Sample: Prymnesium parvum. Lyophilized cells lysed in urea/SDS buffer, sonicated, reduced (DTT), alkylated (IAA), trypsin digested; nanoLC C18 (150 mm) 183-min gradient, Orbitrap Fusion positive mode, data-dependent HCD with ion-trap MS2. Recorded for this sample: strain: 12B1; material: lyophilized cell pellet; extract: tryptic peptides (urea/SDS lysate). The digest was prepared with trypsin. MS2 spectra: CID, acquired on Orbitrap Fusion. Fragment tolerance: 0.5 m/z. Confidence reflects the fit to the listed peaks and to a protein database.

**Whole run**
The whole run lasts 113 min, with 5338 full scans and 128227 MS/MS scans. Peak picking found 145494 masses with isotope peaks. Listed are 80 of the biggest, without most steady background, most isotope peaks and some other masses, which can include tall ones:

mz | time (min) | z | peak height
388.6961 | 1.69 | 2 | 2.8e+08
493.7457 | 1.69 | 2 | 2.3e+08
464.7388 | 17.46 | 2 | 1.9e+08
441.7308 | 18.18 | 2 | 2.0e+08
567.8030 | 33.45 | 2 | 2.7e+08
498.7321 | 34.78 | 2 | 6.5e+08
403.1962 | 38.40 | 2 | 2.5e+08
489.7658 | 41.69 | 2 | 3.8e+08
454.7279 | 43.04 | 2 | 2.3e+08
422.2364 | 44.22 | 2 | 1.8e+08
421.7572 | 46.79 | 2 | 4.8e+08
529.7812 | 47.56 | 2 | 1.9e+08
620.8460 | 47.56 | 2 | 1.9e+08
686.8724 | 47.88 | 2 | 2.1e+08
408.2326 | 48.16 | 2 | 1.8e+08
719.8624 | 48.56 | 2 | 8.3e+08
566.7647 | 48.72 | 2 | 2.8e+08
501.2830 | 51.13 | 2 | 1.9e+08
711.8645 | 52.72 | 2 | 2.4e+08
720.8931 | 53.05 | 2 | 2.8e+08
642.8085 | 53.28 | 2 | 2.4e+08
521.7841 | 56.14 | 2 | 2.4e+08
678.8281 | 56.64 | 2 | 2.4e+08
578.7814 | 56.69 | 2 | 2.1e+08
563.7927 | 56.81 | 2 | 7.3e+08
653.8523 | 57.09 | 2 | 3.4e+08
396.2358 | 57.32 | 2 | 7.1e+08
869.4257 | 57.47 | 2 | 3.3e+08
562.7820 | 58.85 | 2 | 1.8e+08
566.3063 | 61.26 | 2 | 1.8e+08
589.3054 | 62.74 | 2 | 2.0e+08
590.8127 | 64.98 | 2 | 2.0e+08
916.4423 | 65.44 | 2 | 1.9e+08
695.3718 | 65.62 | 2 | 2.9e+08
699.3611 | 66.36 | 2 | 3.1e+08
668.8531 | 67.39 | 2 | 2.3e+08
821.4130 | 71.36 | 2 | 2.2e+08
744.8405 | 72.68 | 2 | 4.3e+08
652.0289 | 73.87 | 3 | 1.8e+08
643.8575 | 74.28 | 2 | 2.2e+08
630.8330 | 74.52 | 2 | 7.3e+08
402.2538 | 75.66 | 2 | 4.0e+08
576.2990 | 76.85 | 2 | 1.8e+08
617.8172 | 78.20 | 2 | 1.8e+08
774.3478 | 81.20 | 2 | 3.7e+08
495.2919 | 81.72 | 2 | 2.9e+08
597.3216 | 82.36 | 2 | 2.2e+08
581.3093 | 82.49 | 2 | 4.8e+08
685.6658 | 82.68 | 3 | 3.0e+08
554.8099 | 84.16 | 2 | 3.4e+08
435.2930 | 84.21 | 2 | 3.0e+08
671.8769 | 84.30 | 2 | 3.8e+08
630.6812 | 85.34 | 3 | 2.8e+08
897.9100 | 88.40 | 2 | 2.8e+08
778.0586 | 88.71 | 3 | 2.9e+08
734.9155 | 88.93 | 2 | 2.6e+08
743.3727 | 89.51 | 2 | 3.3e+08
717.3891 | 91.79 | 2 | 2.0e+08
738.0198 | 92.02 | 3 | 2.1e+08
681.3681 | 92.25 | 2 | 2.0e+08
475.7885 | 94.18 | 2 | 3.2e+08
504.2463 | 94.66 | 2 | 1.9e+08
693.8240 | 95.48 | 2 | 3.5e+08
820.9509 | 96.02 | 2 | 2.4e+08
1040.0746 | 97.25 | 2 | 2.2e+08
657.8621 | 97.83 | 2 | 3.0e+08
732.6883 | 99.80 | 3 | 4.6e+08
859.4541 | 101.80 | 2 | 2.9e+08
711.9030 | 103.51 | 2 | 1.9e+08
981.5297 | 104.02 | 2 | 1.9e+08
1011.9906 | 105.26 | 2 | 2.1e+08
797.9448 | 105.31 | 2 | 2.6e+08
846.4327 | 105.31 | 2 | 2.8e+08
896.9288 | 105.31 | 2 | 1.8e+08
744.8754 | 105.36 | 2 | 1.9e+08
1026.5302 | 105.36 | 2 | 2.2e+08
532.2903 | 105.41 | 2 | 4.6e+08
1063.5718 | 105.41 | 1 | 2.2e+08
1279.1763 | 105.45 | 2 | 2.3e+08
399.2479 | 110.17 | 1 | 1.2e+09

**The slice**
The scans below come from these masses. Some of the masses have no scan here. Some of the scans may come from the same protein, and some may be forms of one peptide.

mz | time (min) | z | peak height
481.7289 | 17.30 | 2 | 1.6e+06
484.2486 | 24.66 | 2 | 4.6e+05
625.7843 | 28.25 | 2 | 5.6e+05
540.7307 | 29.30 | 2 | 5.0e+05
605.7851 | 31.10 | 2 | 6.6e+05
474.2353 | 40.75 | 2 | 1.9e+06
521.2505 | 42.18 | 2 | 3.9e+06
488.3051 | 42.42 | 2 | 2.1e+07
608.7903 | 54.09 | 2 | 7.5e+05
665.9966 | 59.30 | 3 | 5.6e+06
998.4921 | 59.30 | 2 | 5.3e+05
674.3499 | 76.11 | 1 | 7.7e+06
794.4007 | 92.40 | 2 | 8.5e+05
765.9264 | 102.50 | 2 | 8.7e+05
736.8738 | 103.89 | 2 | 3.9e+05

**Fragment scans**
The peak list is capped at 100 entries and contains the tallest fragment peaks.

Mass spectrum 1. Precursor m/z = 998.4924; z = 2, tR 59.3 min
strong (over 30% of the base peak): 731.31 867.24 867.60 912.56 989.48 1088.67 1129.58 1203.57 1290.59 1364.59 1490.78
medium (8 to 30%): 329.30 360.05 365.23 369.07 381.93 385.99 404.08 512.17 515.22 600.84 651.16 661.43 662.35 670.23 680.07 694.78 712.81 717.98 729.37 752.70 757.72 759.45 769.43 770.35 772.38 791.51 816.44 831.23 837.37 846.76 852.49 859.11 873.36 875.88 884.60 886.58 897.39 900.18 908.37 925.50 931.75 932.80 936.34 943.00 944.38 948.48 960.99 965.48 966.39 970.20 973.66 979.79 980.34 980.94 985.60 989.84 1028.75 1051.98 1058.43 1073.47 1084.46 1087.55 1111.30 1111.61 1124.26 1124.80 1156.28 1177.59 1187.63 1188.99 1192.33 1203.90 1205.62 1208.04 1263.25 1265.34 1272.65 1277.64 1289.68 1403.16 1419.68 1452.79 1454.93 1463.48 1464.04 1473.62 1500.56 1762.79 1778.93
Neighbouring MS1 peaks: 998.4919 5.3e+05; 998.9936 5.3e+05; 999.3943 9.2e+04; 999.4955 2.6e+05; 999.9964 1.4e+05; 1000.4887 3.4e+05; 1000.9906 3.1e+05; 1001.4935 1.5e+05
Proposed sequence: TAGYIAESDNKDVVESVAK
Assignment confidence: 0.99
Alternatives: none found
From: cGMP-dependent protein kinase (AB1Y20_020340, A0AB34JUU7)
Labelled peaks: 404.08: y4; 731.31: y7; 1088.67: y10; 1203.57: y11; 1290.59: y12; 1419.68: y13; 1490.78: y14; 912.56: y17++; 908.37: b9; 1364.59: b13; 1778.93: b17; 515.22: y5-H2O; 1272.65: y12-H2O; 365.23: a4; 989.48: precursor-H2O++

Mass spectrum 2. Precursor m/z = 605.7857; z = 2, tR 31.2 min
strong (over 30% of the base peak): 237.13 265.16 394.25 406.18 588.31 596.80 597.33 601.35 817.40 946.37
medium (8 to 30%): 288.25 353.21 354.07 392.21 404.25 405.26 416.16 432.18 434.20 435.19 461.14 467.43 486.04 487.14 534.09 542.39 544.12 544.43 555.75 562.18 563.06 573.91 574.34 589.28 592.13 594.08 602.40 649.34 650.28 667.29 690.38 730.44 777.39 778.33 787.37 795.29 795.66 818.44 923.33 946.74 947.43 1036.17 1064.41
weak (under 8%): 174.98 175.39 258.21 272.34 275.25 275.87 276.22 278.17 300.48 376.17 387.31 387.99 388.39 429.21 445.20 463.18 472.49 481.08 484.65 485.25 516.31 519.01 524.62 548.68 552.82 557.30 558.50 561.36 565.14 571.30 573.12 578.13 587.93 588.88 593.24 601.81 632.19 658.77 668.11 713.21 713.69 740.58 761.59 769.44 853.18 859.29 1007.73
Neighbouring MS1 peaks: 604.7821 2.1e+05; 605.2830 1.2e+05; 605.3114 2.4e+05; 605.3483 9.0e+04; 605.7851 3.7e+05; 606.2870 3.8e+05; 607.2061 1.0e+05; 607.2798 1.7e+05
Proposed sequence: TYESEGGAQIR
Assignment confidence: 0.99
Alternatives: none found
From: NFACT RNA-binding domain-containing protein (AB1Y20_013330, A0AB34INX8)
Labelled peaks: 288.25: y2; 416.16: y3; 544.43: y5; 601.35: y6; 730.44: y7; 817.40: y8; 946.37: y9; 265.16: b2; 394.25: b3; 667.29: b6; 795.29: b8; 923.33: b9; 376.17: b3-H2O; 463.18: b4-H2O; 649.34: b6-H2O; 777.39: b8-H2O; 237.13: a2; 596.80: precursor-H2O++; 668.11: b6 M+1; 818.44: y8 M+1

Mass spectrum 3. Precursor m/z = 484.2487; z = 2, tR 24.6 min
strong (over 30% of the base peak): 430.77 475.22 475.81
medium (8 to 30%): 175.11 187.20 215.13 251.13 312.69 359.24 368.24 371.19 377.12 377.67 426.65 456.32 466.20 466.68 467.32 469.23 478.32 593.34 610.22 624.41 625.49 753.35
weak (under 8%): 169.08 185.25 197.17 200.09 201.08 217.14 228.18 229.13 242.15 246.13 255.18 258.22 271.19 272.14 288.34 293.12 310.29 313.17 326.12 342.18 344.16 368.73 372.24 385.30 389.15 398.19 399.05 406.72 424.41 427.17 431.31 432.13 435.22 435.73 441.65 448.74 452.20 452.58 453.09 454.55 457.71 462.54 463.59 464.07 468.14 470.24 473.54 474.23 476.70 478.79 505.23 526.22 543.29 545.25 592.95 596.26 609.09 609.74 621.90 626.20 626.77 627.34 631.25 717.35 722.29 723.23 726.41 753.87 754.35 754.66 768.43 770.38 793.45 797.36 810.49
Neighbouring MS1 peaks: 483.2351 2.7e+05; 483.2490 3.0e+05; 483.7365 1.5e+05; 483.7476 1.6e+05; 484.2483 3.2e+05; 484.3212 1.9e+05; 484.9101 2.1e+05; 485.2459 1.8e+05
Proposed sequence: DVEHQLAR
Assignment confidence: 0.98
Alternatives: none found
From: Intraflagellar transport protein 74 homolog (AB1Y20_008340, A0AB34IUB6)
Labelled peaks: 175.11: y1; 246.13: y2; 359.24: y3; 624.41: y5; 312.69: y5++; 753.35: y6; 377.12: y6++; 426.65: y7++; 215.13: b2; 344.16: b3; 722.29: b6; 793.45: b7; 228.18: y2-H2O; 229.13: y2-NH3; 342.18: y3-NH3; 368.24: y6-H2O++; 197.17: b2-H2O; 326.12: b3-H2O; 187.20: a2; 475.22: precursor-H2O++; 625.49: y5 M+1

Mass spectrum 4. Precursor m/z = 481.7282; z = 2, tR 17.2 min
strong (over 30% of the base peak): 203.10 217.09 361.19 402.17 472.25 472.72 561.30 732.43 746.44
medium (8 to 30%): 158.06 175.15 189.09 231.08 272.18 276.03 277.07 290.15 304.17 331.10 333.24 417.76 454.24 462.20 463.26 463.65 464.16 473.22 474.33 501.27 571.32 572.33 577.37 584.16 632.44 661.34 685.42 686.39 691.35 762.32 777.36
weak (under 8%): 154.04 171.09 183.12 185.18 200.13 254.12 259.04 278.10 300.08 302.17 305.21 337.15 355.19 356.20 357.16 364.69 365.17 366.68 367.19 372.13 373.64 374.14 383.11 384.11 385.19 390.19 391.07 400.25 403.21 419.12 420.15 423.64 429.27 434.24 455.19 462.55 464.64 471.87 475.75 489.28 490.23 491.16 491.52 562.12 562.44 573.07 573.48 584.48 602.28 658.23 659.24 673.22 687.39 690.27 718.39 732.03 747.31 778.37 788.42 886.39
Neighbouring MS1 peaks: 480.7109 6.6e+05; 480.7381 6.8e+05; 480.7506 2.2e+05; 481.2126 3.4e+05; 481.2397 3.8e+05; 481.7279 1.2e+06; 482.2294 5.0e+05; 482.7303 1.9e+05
Proposed sequence: SENASLADR
Assignment confidence: 0.99
Alternatives: none found
From: Leucine zipper transcription factor-like protein 1 (AB1Y20_018097, A0AB34JQK2)
Labelled peaks: 175.15: y1; 290.15: y2; 361.19: y3; 474.33: y4; 561.30: y5; 632.44: y6; 746.44: y7; 217.09: b2; 331.10: b3; 402.17: b4; 489.28: b5; 602.28: b6; 788.42: b8; 158.06: y1-NH3; 384.11: b4-H2O; 385.19: b4-NH3; 189.09: a2; 272.18: y2-H2O or y5-H2O++; 472.72: precursor-H2O++; 403.21: b4 M+1; 562.12: y5 M+1; 747.31: y7 M+1

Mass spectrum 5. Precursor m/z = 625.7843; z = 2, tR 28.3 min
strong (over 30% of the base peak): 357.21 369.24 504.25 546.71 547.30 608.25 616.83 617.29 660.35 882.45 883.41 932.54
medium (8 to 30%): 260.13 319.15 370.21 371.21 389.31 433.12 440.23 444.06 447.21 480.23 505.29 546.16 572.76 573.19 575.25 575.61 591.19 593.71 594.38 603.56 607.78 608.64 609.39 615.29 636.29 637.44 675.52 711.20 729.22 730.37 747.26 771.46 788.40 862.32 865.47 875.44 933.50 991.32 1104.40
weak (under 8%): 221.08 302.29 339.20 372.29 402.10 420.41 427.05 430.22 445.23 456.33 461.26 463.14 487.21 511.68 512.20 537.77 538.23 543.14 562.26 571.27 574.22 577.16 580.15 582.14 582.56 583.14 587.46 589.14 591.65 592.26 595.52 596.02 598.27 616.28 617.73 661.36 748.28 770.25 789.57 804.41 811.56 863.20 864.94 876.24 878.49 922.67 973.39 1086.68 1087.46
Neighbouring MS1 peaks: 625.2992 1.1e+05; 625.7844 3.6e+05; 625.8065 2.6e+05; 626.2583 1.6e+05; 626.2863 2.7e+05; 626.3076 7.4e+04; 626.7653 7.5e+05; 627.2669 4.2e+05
Proposed sequence: TGC[+57.0215]GSQGVDEIK
Assignment confidence: 0.99
Alternatives: none found
From: cGMP-dependent protein kinase (AB1Y20_020340, A0AB34JUU7)
Labelled peaks: 260.13: y2; 389.31: y3; 504.25: y4; 660.35: y6; 788.40: y7; 875.44: y8; 932.54: y9; 546.71: y10++; 575.25: y11++; 319.15: b3; 463.14: b5; 591.19: b6; 747.26: b8; 862.32: b9; 991.32: b10; 1104.40: b11; 487.21: y4-NH3; 573.19: b6-H2O; 729.22: b8-H2O; 973.39: b10-H2O; 1087.46: b11-NH3; 616.83: precursor-H2O++; 505.29: y4 M+1; 661.36: y6 M+1; 748.28: b8 M+1; 789.57: y7 M+1; 863.20: b9 M+1; 933.50: y9 M+1

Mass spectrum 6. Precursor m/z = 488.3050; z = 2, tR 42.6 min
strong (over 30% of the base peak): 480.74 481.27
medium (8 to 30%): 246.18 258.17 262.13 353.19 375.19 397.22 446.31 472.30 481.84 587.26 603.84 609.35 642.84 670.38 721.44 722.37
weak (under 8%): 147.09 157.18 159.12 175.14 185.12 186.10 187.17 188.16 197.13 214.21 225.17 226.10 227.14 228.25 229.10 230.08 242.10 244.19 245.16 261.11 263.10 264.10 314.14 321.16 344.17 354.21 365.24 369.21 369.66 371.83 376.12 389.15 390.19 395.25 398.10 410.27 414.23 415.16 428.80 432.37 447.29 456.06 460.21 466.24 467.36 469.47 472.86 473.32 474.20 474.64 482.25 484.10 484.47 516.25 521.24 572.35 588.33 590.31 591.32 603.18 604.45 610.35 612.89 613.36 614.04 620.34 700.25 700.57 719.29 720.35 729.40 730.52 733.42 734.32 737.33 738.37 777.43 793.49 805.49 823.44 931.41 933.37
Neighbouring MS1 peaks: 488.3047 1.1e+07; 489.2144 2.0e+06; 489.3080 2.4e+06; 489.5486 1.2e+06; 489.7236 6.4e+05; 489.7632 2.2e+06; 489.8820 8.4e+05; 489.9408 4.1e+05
Proposed sequence: not identified

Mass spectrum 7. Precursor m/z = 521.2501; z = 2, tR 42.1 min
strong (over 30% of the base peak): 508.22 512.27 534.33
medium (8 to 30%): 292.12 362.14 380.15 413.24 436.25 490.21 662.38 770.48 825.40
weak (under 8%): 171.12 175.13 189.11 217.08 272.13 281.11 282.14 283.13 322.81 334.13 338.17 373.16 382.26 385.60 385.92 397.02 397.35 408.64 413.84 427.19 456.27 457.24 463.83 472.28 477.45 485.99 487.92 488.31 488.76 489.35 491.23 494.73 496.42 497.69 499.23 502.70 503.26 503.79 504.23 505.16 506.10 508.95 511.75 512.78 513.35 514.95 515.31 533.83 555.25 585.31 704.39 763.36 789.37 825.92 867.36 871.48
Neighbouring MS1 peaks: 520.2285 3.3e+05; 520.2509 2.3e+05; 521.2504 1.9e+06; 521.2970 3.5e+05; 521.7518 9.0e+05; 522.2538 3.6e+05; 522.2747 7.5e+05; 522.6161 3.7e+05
Proposed sequence: DTYQPVYR
Assignment confidence: 0.99
Alternatives: none found
From: cGMP-dependent protein kinase (AB1Y20_020340, A0AB34JUU7)
Labelled peaks: 175.13: y1; 338.17: y2; 534.33: y4; 662.38: y5; 825.40: y6; 413.24: y6++; 217.08: b2; 380.15: b3; 508.22: b4; 704.39: b6; 867.36: b7; 362.14: b3-H2O; 490.21: b4-H2O; 189.11: a2; 512.27: precursor-H2O++

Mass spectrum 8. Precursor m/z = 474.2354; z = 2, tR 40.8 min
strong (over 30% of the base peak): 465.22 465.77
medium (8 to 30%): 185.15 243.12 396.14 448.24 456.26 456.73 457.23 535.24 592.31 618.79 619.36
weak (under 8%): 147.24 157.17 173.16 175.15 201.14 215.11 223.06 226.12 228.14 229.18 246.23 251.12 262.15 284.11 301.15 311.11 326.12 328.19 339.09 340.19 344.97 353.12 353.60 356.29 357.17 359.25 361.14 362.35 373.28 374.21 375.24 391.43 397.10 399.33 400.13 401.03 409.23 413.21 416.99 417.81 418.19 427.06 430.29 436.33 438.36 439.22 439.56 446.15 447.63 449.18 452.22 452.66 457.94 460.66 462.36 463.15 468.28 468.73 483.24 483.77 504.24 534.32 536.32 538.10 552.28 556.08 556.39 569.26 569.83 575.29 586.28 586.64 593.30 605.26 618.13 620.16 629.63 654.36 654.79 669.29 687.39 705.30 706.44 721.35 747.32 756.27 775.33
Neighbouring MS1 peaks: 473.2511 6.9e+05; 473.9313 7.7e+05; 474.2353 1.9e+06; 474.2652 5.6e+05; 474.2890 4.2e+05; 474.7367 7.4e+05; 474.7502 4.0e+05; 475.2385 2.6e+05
Proposed sequence: QNLGSSWR
Assignment confidence: 0.99
Alternatives: none found
From: cGMP-dependent protein kinase (AB1Y20_020340, A0AB34JUU7)
Labelled peaks: 175.15: y1; 361.14: y2; 448.24: y3; 535.24: y4; 592.31: y5; 705.30: y6; 243.12: b2; 356.29: b3; 226.12: b2-NH3; 339.09: b3-NH3; 396.14: b4-NH3; 483.24: b5-NH3; 569.26: b6-H2O; 215.11: a2; 328.19: a3; 465.22: precursor-H2O++; 357.17: b3 M+1; 397.10: b4-NH3 M+1; 449.18: y3 M+1; 536.32: y4 M+1; 593.30: y5 M+1

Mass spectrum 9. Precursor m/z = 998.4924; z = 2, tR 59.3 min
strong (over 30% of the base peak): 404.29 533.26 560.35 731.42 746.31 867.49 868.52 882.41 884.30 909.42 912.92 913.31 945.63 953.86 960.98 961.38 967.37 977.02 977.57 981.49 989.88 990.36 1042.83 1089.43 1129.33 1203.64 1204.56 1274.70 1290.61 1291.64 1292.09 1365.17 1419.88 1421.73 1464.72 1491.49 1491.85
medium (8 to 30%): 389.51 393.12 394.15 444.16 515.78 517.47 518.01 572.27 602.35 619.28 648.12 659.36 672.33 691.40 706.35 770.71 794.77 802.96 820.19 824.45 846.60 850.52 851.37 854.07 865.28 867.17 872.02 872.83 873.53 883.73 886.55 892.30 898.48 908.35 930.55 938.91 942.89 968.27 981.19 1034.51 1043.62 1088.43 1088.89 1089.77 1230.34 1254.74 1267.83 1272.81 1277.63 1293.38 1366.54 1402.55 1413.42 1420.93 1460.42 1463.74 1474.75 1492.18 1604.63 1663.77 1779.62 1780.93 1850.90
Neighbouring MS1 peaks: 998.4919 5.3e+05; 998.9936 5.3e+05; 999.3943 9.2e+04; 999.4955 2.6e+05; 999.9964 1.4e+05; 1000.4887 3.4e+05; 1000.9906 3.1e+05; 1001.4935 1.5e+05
The same precursor as scan 1 and at about the same time. Shared peaks include scan 1's b9, y4, y7, y10, y11, y12, y13 and y17++.
Proposed sequence: TAGYIAESDNKDVVESVAK
Assignment confidence: 0.99
Alternatives: none found
From: cGMP-dependent protein kinase (AB1Y20_020340, A0AB34JUU7)
Labelled peaks: 404.29: y4; 533.26: y5; 731.42: y7; 846.60: y8; 1088.43: y10; 1203.64: y11; 602.35: y11++; 1290.61: y12; 1419.88: y13; 746.31: y14++; 884.30: y16++; 912.92: y17++; 393.12: b4; 706.35: b7; 908.35: b9; 1463.74: b14; 989.88: precursor-H2O++; 1420.93: y13 M+1

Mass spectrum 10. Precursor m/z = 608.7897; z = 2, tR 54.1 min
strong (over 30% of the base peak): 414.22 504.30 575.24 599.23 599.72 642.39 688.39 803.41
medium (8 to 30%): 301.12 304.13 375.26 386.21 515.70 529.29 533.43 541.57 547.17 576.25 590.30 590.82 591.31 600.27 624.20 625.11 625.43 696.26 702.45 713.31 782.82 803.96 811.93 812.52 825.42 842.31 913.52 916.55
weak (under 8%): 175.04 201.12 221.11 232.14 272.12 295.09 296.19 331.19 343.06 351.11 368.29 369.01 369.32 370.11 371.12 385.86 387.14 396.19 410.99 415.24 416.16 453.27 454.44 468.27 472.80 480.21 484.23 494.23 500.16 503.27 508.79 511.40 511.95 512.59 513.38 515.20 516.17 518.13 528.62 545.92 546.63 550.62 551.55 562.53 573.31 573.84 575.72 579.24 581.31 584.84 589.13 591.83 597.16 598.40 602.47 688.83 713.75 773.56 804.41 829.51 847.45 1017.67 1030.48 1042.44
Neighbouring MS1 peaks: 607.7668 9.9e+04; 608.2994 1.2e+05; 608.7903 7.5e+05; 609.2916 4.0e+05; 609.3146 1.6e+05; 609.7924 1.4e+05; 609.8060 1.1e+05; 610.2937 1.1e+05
Proposed sequence: ADNLDIAEAER
Assignment confidence: 0.99
Alternatives: none found
From: Intraflagellar transport protein 74 homolog (AB1Y20_008340, A0AB34IUB6)
Labelled peaks: 175.04: y1; 304.13: y2; 375.26: y3; 504.30: y4; 575.24: y5; 688.39: y6; 803.41: y7; 916.55: y8; 1030.48: y9; 515.70: y9++; 301.12: b3; 414.22: b4; 529.29: b5; 642.39: b6; 713.31: b7; 842.31: b8; 913.52: b9; 1042.44: b10; 396.19: b4-H2O; 696.26: b7-NH3; 825.42: b8-NH3; 386.21: a4; 599.72: precursor-H2O++; 415.24: b4 M+1

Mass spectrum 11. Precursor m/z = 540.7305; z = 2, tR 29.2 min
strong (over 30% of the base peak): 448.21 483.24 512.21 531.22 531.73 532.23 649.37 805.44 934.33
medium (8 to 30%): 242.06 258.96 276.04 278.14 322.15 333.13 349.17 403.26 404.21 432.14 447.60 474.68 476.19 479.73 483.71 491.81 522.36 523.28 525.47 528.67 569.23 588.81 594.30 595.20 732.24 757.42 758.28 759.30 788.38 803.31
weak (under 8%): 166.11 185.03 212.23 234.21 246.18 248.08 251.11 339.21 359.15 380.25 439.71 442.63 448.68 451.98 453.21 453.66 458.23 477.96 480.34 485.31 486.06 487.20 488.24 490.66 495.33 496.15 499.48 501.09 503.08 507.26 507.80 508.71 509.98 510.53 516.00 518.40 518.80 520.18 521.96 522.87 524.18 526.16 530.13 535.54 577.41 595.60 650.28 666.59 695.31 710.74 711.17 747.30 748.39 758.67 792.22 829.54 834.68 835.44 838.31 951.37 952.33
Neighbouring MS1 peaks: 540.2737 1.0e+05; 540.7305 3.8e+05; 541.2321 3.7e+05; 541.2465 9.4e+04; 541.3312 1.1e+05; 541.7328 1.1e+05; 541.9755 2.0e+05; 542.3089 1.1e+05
Proposed sequence: DC[+57.0215]GVHYAMK
Assignment confidence: 0.99
Alternatives: none found
From: cGMP-dependent protein kinase (AB1Y20_020340, A0AB34JUU7)
Labelled peaks: 278.14: y2; 349.17: y3; 512.21: y4; 649.37: y5; 748.39: y6; 805.44: y7; 403.26: y7++; 483.24: y8++; 276.04: b2; 333.13: b3; 432.14: b4; 569.23: b5; 732.24: b6; 803.31: b7; 934.33: b8; 788.38: y7-NH3; 248.08: a2; 531.73: precursor-H2O++; 650.28: y5 M+1

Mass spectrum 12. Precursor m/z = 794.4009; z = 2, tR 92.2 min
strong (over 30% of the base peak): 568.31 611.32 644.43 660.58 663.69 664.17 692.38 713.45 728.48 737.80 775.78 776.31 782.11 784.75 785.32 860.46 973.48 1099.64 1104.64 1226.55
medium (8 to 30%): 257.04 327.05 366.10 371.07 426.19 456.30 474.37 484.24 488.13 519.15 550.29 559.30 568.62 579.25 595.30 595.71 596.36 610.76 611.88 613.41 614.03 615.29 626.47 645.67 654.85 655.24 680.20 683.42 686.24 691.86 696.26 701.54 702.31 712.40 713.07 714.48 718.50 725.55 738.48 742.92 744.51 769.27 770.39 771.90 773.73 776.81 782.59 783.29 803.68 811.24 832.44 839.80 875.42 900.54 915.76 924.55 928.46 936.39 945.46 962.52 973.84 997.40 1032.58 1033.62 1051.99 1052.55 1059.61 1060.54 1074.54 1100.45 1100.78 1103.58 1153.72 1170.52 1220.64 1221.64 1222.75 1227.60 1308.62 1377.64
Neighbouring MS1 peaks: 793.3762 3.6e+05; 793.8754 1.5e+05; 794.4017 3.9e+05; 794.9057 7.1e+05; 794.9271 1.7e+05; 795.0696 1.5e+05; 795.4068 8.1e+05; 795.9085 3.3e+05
Proposed sequence: LPSGEMIAESVDIAR
Assignment confidence: 0.99
Alternatives: none found
From: Glutathione transferase (AB1Y20_002712, A0AB34J9Y0)
Labelled peaks: 474.37: y4; 660.58: y6; 860.46: y8; 973.48: y9; 1104.64: y10; 1377.64: y13; 737.80: y14++; 484.24: b5; 615.29: b6; 728.48: b7; 928.46: b9; 456.30: a5 or y4-H2O; 785.32: precursor-H2O++

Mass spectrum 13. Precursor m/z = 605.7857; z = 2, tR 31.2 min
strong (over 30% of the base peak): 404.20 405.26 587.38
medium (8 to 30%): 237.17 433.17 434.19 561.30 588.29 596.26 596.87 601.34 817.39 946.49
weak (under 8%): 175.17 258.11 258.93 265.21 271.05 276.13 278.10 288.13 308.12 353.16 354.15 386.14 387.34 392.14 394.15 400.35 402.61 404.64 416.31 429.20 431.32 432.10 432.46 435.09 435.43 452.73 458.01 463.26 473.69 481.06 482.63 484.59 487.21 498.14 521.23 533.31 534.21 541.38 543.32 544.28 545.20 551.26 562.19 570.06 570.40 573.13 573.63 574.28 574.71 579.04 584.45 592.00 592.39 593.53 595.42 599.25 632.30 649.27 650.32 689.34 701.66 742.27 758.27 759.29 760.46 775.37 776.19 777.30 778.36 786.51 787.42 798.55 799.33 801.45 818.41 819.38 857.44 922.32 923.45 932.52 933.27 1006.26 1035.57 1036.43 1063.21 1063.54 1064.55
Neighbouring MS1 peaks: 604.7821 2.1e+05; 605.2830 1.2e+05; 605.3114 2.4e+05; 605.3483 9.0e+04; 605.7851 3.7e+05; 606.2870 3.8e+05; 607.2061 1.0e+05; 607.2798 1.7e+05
The same precursor as scan 2 and at about the same time. The peaks in common include scan 2's b3, b9, y2, y3, y5, y6, y8 and y9.
Proposed sequence: TYESEGGAQIR
Assignment confidence: 0.99
Alternatives: none found
From: NFACT RNA-binding domain-containing protein (AB1Y20_013330, A0AB34INX8)
Labelled peaks: 175.17: y1; 288.13: y2; 416.31: y3; 487.21: y4; 544.28: y5; 601.34: y6; 817.39: y8; 946.49: y9; 265.21: b2; 394.15: b3; 923.45: b9; 1036.43: b10; 463.26: b4-H2O; 649.27: b6-H2O; 237.17: a2; 596.87: precursor-H2O++; 545.20: y5 M+1; 650.32: b6-H2O M+1; 818.41: y8 M+1

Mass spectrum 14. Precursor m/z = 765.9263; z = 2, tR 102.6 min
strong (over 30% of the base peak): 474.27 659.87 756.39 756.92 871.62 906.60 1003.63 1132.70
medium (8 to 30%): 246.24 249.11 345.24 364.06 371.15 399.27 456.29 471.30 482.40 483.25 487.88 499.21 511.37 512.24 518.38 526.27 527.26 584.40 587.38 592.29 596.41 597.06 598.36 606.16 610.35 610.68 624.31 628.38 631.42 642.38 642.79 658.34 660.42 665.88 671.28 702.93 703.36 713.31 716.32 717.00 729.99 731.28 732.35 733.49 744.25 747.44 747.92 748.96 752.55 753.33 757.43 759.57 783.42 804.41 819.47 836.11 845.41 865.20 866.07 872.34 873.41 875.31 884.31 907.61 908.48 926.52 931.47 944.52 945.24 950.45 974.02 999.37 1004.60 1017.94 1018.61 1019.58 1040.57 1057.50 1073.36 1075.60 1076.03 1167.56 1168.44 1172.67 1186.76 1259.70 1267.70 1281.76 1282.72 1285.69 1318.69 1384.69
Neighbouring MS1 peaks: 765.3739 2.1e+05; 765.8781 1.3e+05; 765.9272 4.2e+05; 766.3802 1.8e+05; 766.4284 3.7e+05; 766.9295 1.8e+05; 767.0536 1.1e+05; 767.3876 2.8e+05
Proposed sequence: VLGEGGFGQVIEVVK
Assignment confidence: 0.60
Alternatives: VLGEGGFGQVLEVVK [0.35]
The sequence fits with Ile and with Leu.
From: cGMP-dependent protein kinase (AB1Y20_020340, A0AB34JUU7)
Labelled peaks, taking the likeliest candidate: 246.24: y2; 345.24: y3; 474.27: y4; 587.38: y5; 871.62: y8; 1018.61: y9; 1075.60: y10; 1132.70: y11; 631.42: y12++; 1318.69: y13; 659.87: y13++; 399.27: b4; 456.29: b5; 660.42: b7; 845.41: b9; 944.52: b10; 1057.50: b11; 1285.69: b13; 1384.69: b14; 642.38: b7-H2O; 926.52: b10-H2O; 1040.57: b11-NH3; 1267.70: b13-H2O; 756.92: precursor-H2O++

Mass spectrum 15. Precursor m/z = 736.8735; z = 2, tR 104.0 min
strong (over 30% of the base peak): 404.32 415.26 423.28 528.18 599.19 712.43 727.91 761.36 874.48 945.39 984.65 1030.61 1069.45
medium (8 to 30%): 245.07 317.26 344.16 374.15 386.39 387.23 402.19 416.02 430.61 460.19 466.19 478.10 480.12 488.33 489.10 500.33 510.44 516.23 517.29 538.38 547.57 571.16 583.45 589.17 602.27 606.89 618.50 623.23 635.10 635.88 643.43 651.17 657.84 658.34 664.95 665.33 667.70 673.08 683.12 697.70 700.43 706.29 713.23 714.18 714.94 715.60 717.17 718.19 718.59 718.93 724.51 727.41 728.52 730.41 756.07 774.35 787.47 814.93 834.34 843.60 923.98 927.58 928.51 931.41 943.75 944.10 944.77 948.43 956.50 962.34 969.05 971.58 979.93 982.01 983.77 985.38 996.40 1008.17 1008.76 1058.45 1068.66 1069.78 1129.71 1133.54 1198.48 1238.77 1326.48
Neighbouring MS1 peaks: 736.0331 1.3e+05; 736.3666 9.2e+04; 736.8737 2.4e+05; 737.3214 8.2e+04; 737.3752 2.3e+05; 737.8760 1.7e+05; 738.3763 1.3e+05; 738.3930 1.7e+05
Proposed sequence: DEVAIAIDELEQK
Assignment confidence: 0.99
Alternatives: none found
From: Intraflagellar transport protein 74 homolog (AB1Y20_008340, A0AB34IUB6)
Labelled peaks: 404.32: y3; 517.29: y4; 761.36: y6; 874.48: y7; 945.39: y8; 1058.45: y9; 1129.71: y10; 245.07: b2; 344.16: b3; 415.26: b4; 528.18: b5; 599.19: b6; 712.43: b7; 956.50: b9; 1069.45: b10; 1198.48: b11; 500.33: a5 or y4-NH3; 727.91: precursor-H2O++

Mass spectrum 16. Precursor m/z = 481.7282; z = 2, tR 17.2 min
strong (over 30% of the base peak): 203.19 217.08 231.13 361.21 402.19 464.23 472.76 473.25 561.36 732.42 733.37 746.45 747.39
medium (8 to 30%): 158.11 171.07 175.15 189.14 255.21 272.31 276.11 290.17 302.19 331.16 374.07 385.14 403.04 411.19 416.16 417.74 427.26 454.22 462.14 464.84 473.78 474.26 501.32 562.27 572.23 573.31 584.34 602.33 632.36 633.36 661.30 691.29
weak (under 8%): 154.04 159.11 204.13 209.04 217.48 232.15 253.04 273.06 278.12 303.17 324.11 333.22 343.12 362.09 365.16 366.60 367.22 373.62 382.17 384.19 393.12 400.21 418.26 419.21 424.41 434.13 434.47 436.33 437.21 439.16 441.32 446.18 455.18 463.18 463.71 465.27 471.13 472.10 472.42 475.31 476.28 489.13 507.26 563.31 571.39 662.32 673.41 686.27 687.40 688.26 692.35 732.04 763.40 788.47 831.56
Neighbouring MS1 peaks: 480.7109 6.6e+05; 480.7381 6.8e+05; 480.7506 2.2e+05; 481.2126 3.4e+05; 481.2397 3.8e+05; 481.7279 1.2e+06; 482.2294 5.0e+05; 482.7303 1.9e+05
The same precursor as scan 4 and at about the same time. The peaks in common include scan 4's b8, y1, y2, y3, y4, y5, y6 and y7.
Proposed sequence: SENASLADR
Assignment confidence: 0.99
Alternatives: none found
From: Leucine zipper transcription factor-like protein 1 (AB1Y20_018097, A0AB34JQK2)
Labelled peaks: 175.15: y1; 290.17: y2; 361.21: y3; 474.26: y4; 561.36: y5; 632.36: y6; 746.45: y7; 217.08: b2; 331.16: b3; 402.19: b4; 489.13: b5; 602.33: b6; 673.41: b7; 788.47: b8; 158.11: y1-NH3; 384.19: b4-H2O; 385.14: b4-NH3; 471.13: b5-H2O; 584.34: b6-H2O; 189.14: a2; 472.76: precursor-H2O++; 362.09: y3 M+1; 475.31: y4 M+1; 562.27: y5 M+1; 633.36: y6 M+1; 747.39: y7 M+1

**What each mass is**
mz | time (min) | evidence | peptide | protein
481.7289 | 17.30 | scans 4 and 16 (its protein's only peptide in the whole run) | SENASLADR | Leucine zipper transcription factor-like protein 1 (A0AB34JQK2) (rests on one peptide)
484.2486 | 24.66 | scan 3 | DVEHQLAR | Intraflagellar transport protein 74 homolog (A0AB34IUB6)
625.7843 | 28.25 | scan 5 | TGC[+57.0215]GSQGVDEIK | cGMP-dependent protein kinase (A0AB34JUU7)
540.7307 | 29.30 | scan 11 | DC[+57.0215]GVHYAMK | cGMP-dependent protein kinase (A0AB34JUU7)
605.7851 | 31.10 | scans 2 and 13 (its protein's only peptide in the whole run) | TYESEGGAQIR | NFACT RNA-binding domain-containing protein (A0AB34INX8) (rests on one peptide)
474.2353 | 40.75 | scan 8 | QNLGSSWR | cGMP-dependent protein kinase (A0AB34JUU7)
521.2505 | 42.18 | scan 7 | DTYQPVYR | cGMP-dependent protein kinase (A0AB34JUU7)
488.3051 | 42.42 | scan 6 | unknown | -
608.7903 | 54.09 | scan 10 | ADNLDIAEAER | Intraflagellar transport protein 74 homolog (A0AB34IUB6)
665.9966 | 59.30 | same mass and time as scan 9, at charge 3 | TAGYIAESDNKDVVESVAK | cGMP-dependent protein kinase (A0AB34JUU7)
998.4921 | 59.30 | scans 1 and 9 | TAGYIAESDNKDVVESVAK | cGMP-dependent protein kinase (A0AB34JUU7)
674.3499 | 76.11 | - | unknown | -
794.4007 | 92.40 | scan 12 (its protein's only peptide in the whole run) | LPSGEMIAESVDIAR | Glutathione transferase (A0AB34J9Y0) (rests on one peptide)
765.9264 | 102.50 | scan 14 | VLGEGGFGQVIEVVK (I or L uncertain) | cGMP-dependent protein kinase (A0AB34JUU7)
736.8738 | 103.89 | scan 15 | DEVAIAIDELEQK | Intraflagellar transport protein 74 homolog (A0AB34IUB6)

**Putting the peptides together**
- Scans 1, 5, 7, 8, 9, 11 and 14: 6 peptides of cGMP-dependent protein kinase (AB1Y20_020340, A0AB34JUU7). These scans cover residues 647-661, 663-671, 680-687, 851-858, 883-894 and 936-954 of its 984 residues.
- Scans 3, 10 and 15: 3 peptides of Intraflagellar transport protein 74 homolog (AB1Y20_008340, A0AB34IUB6). These scans cover residues 205-212, 318-328 and 540-552 of its 609 residues.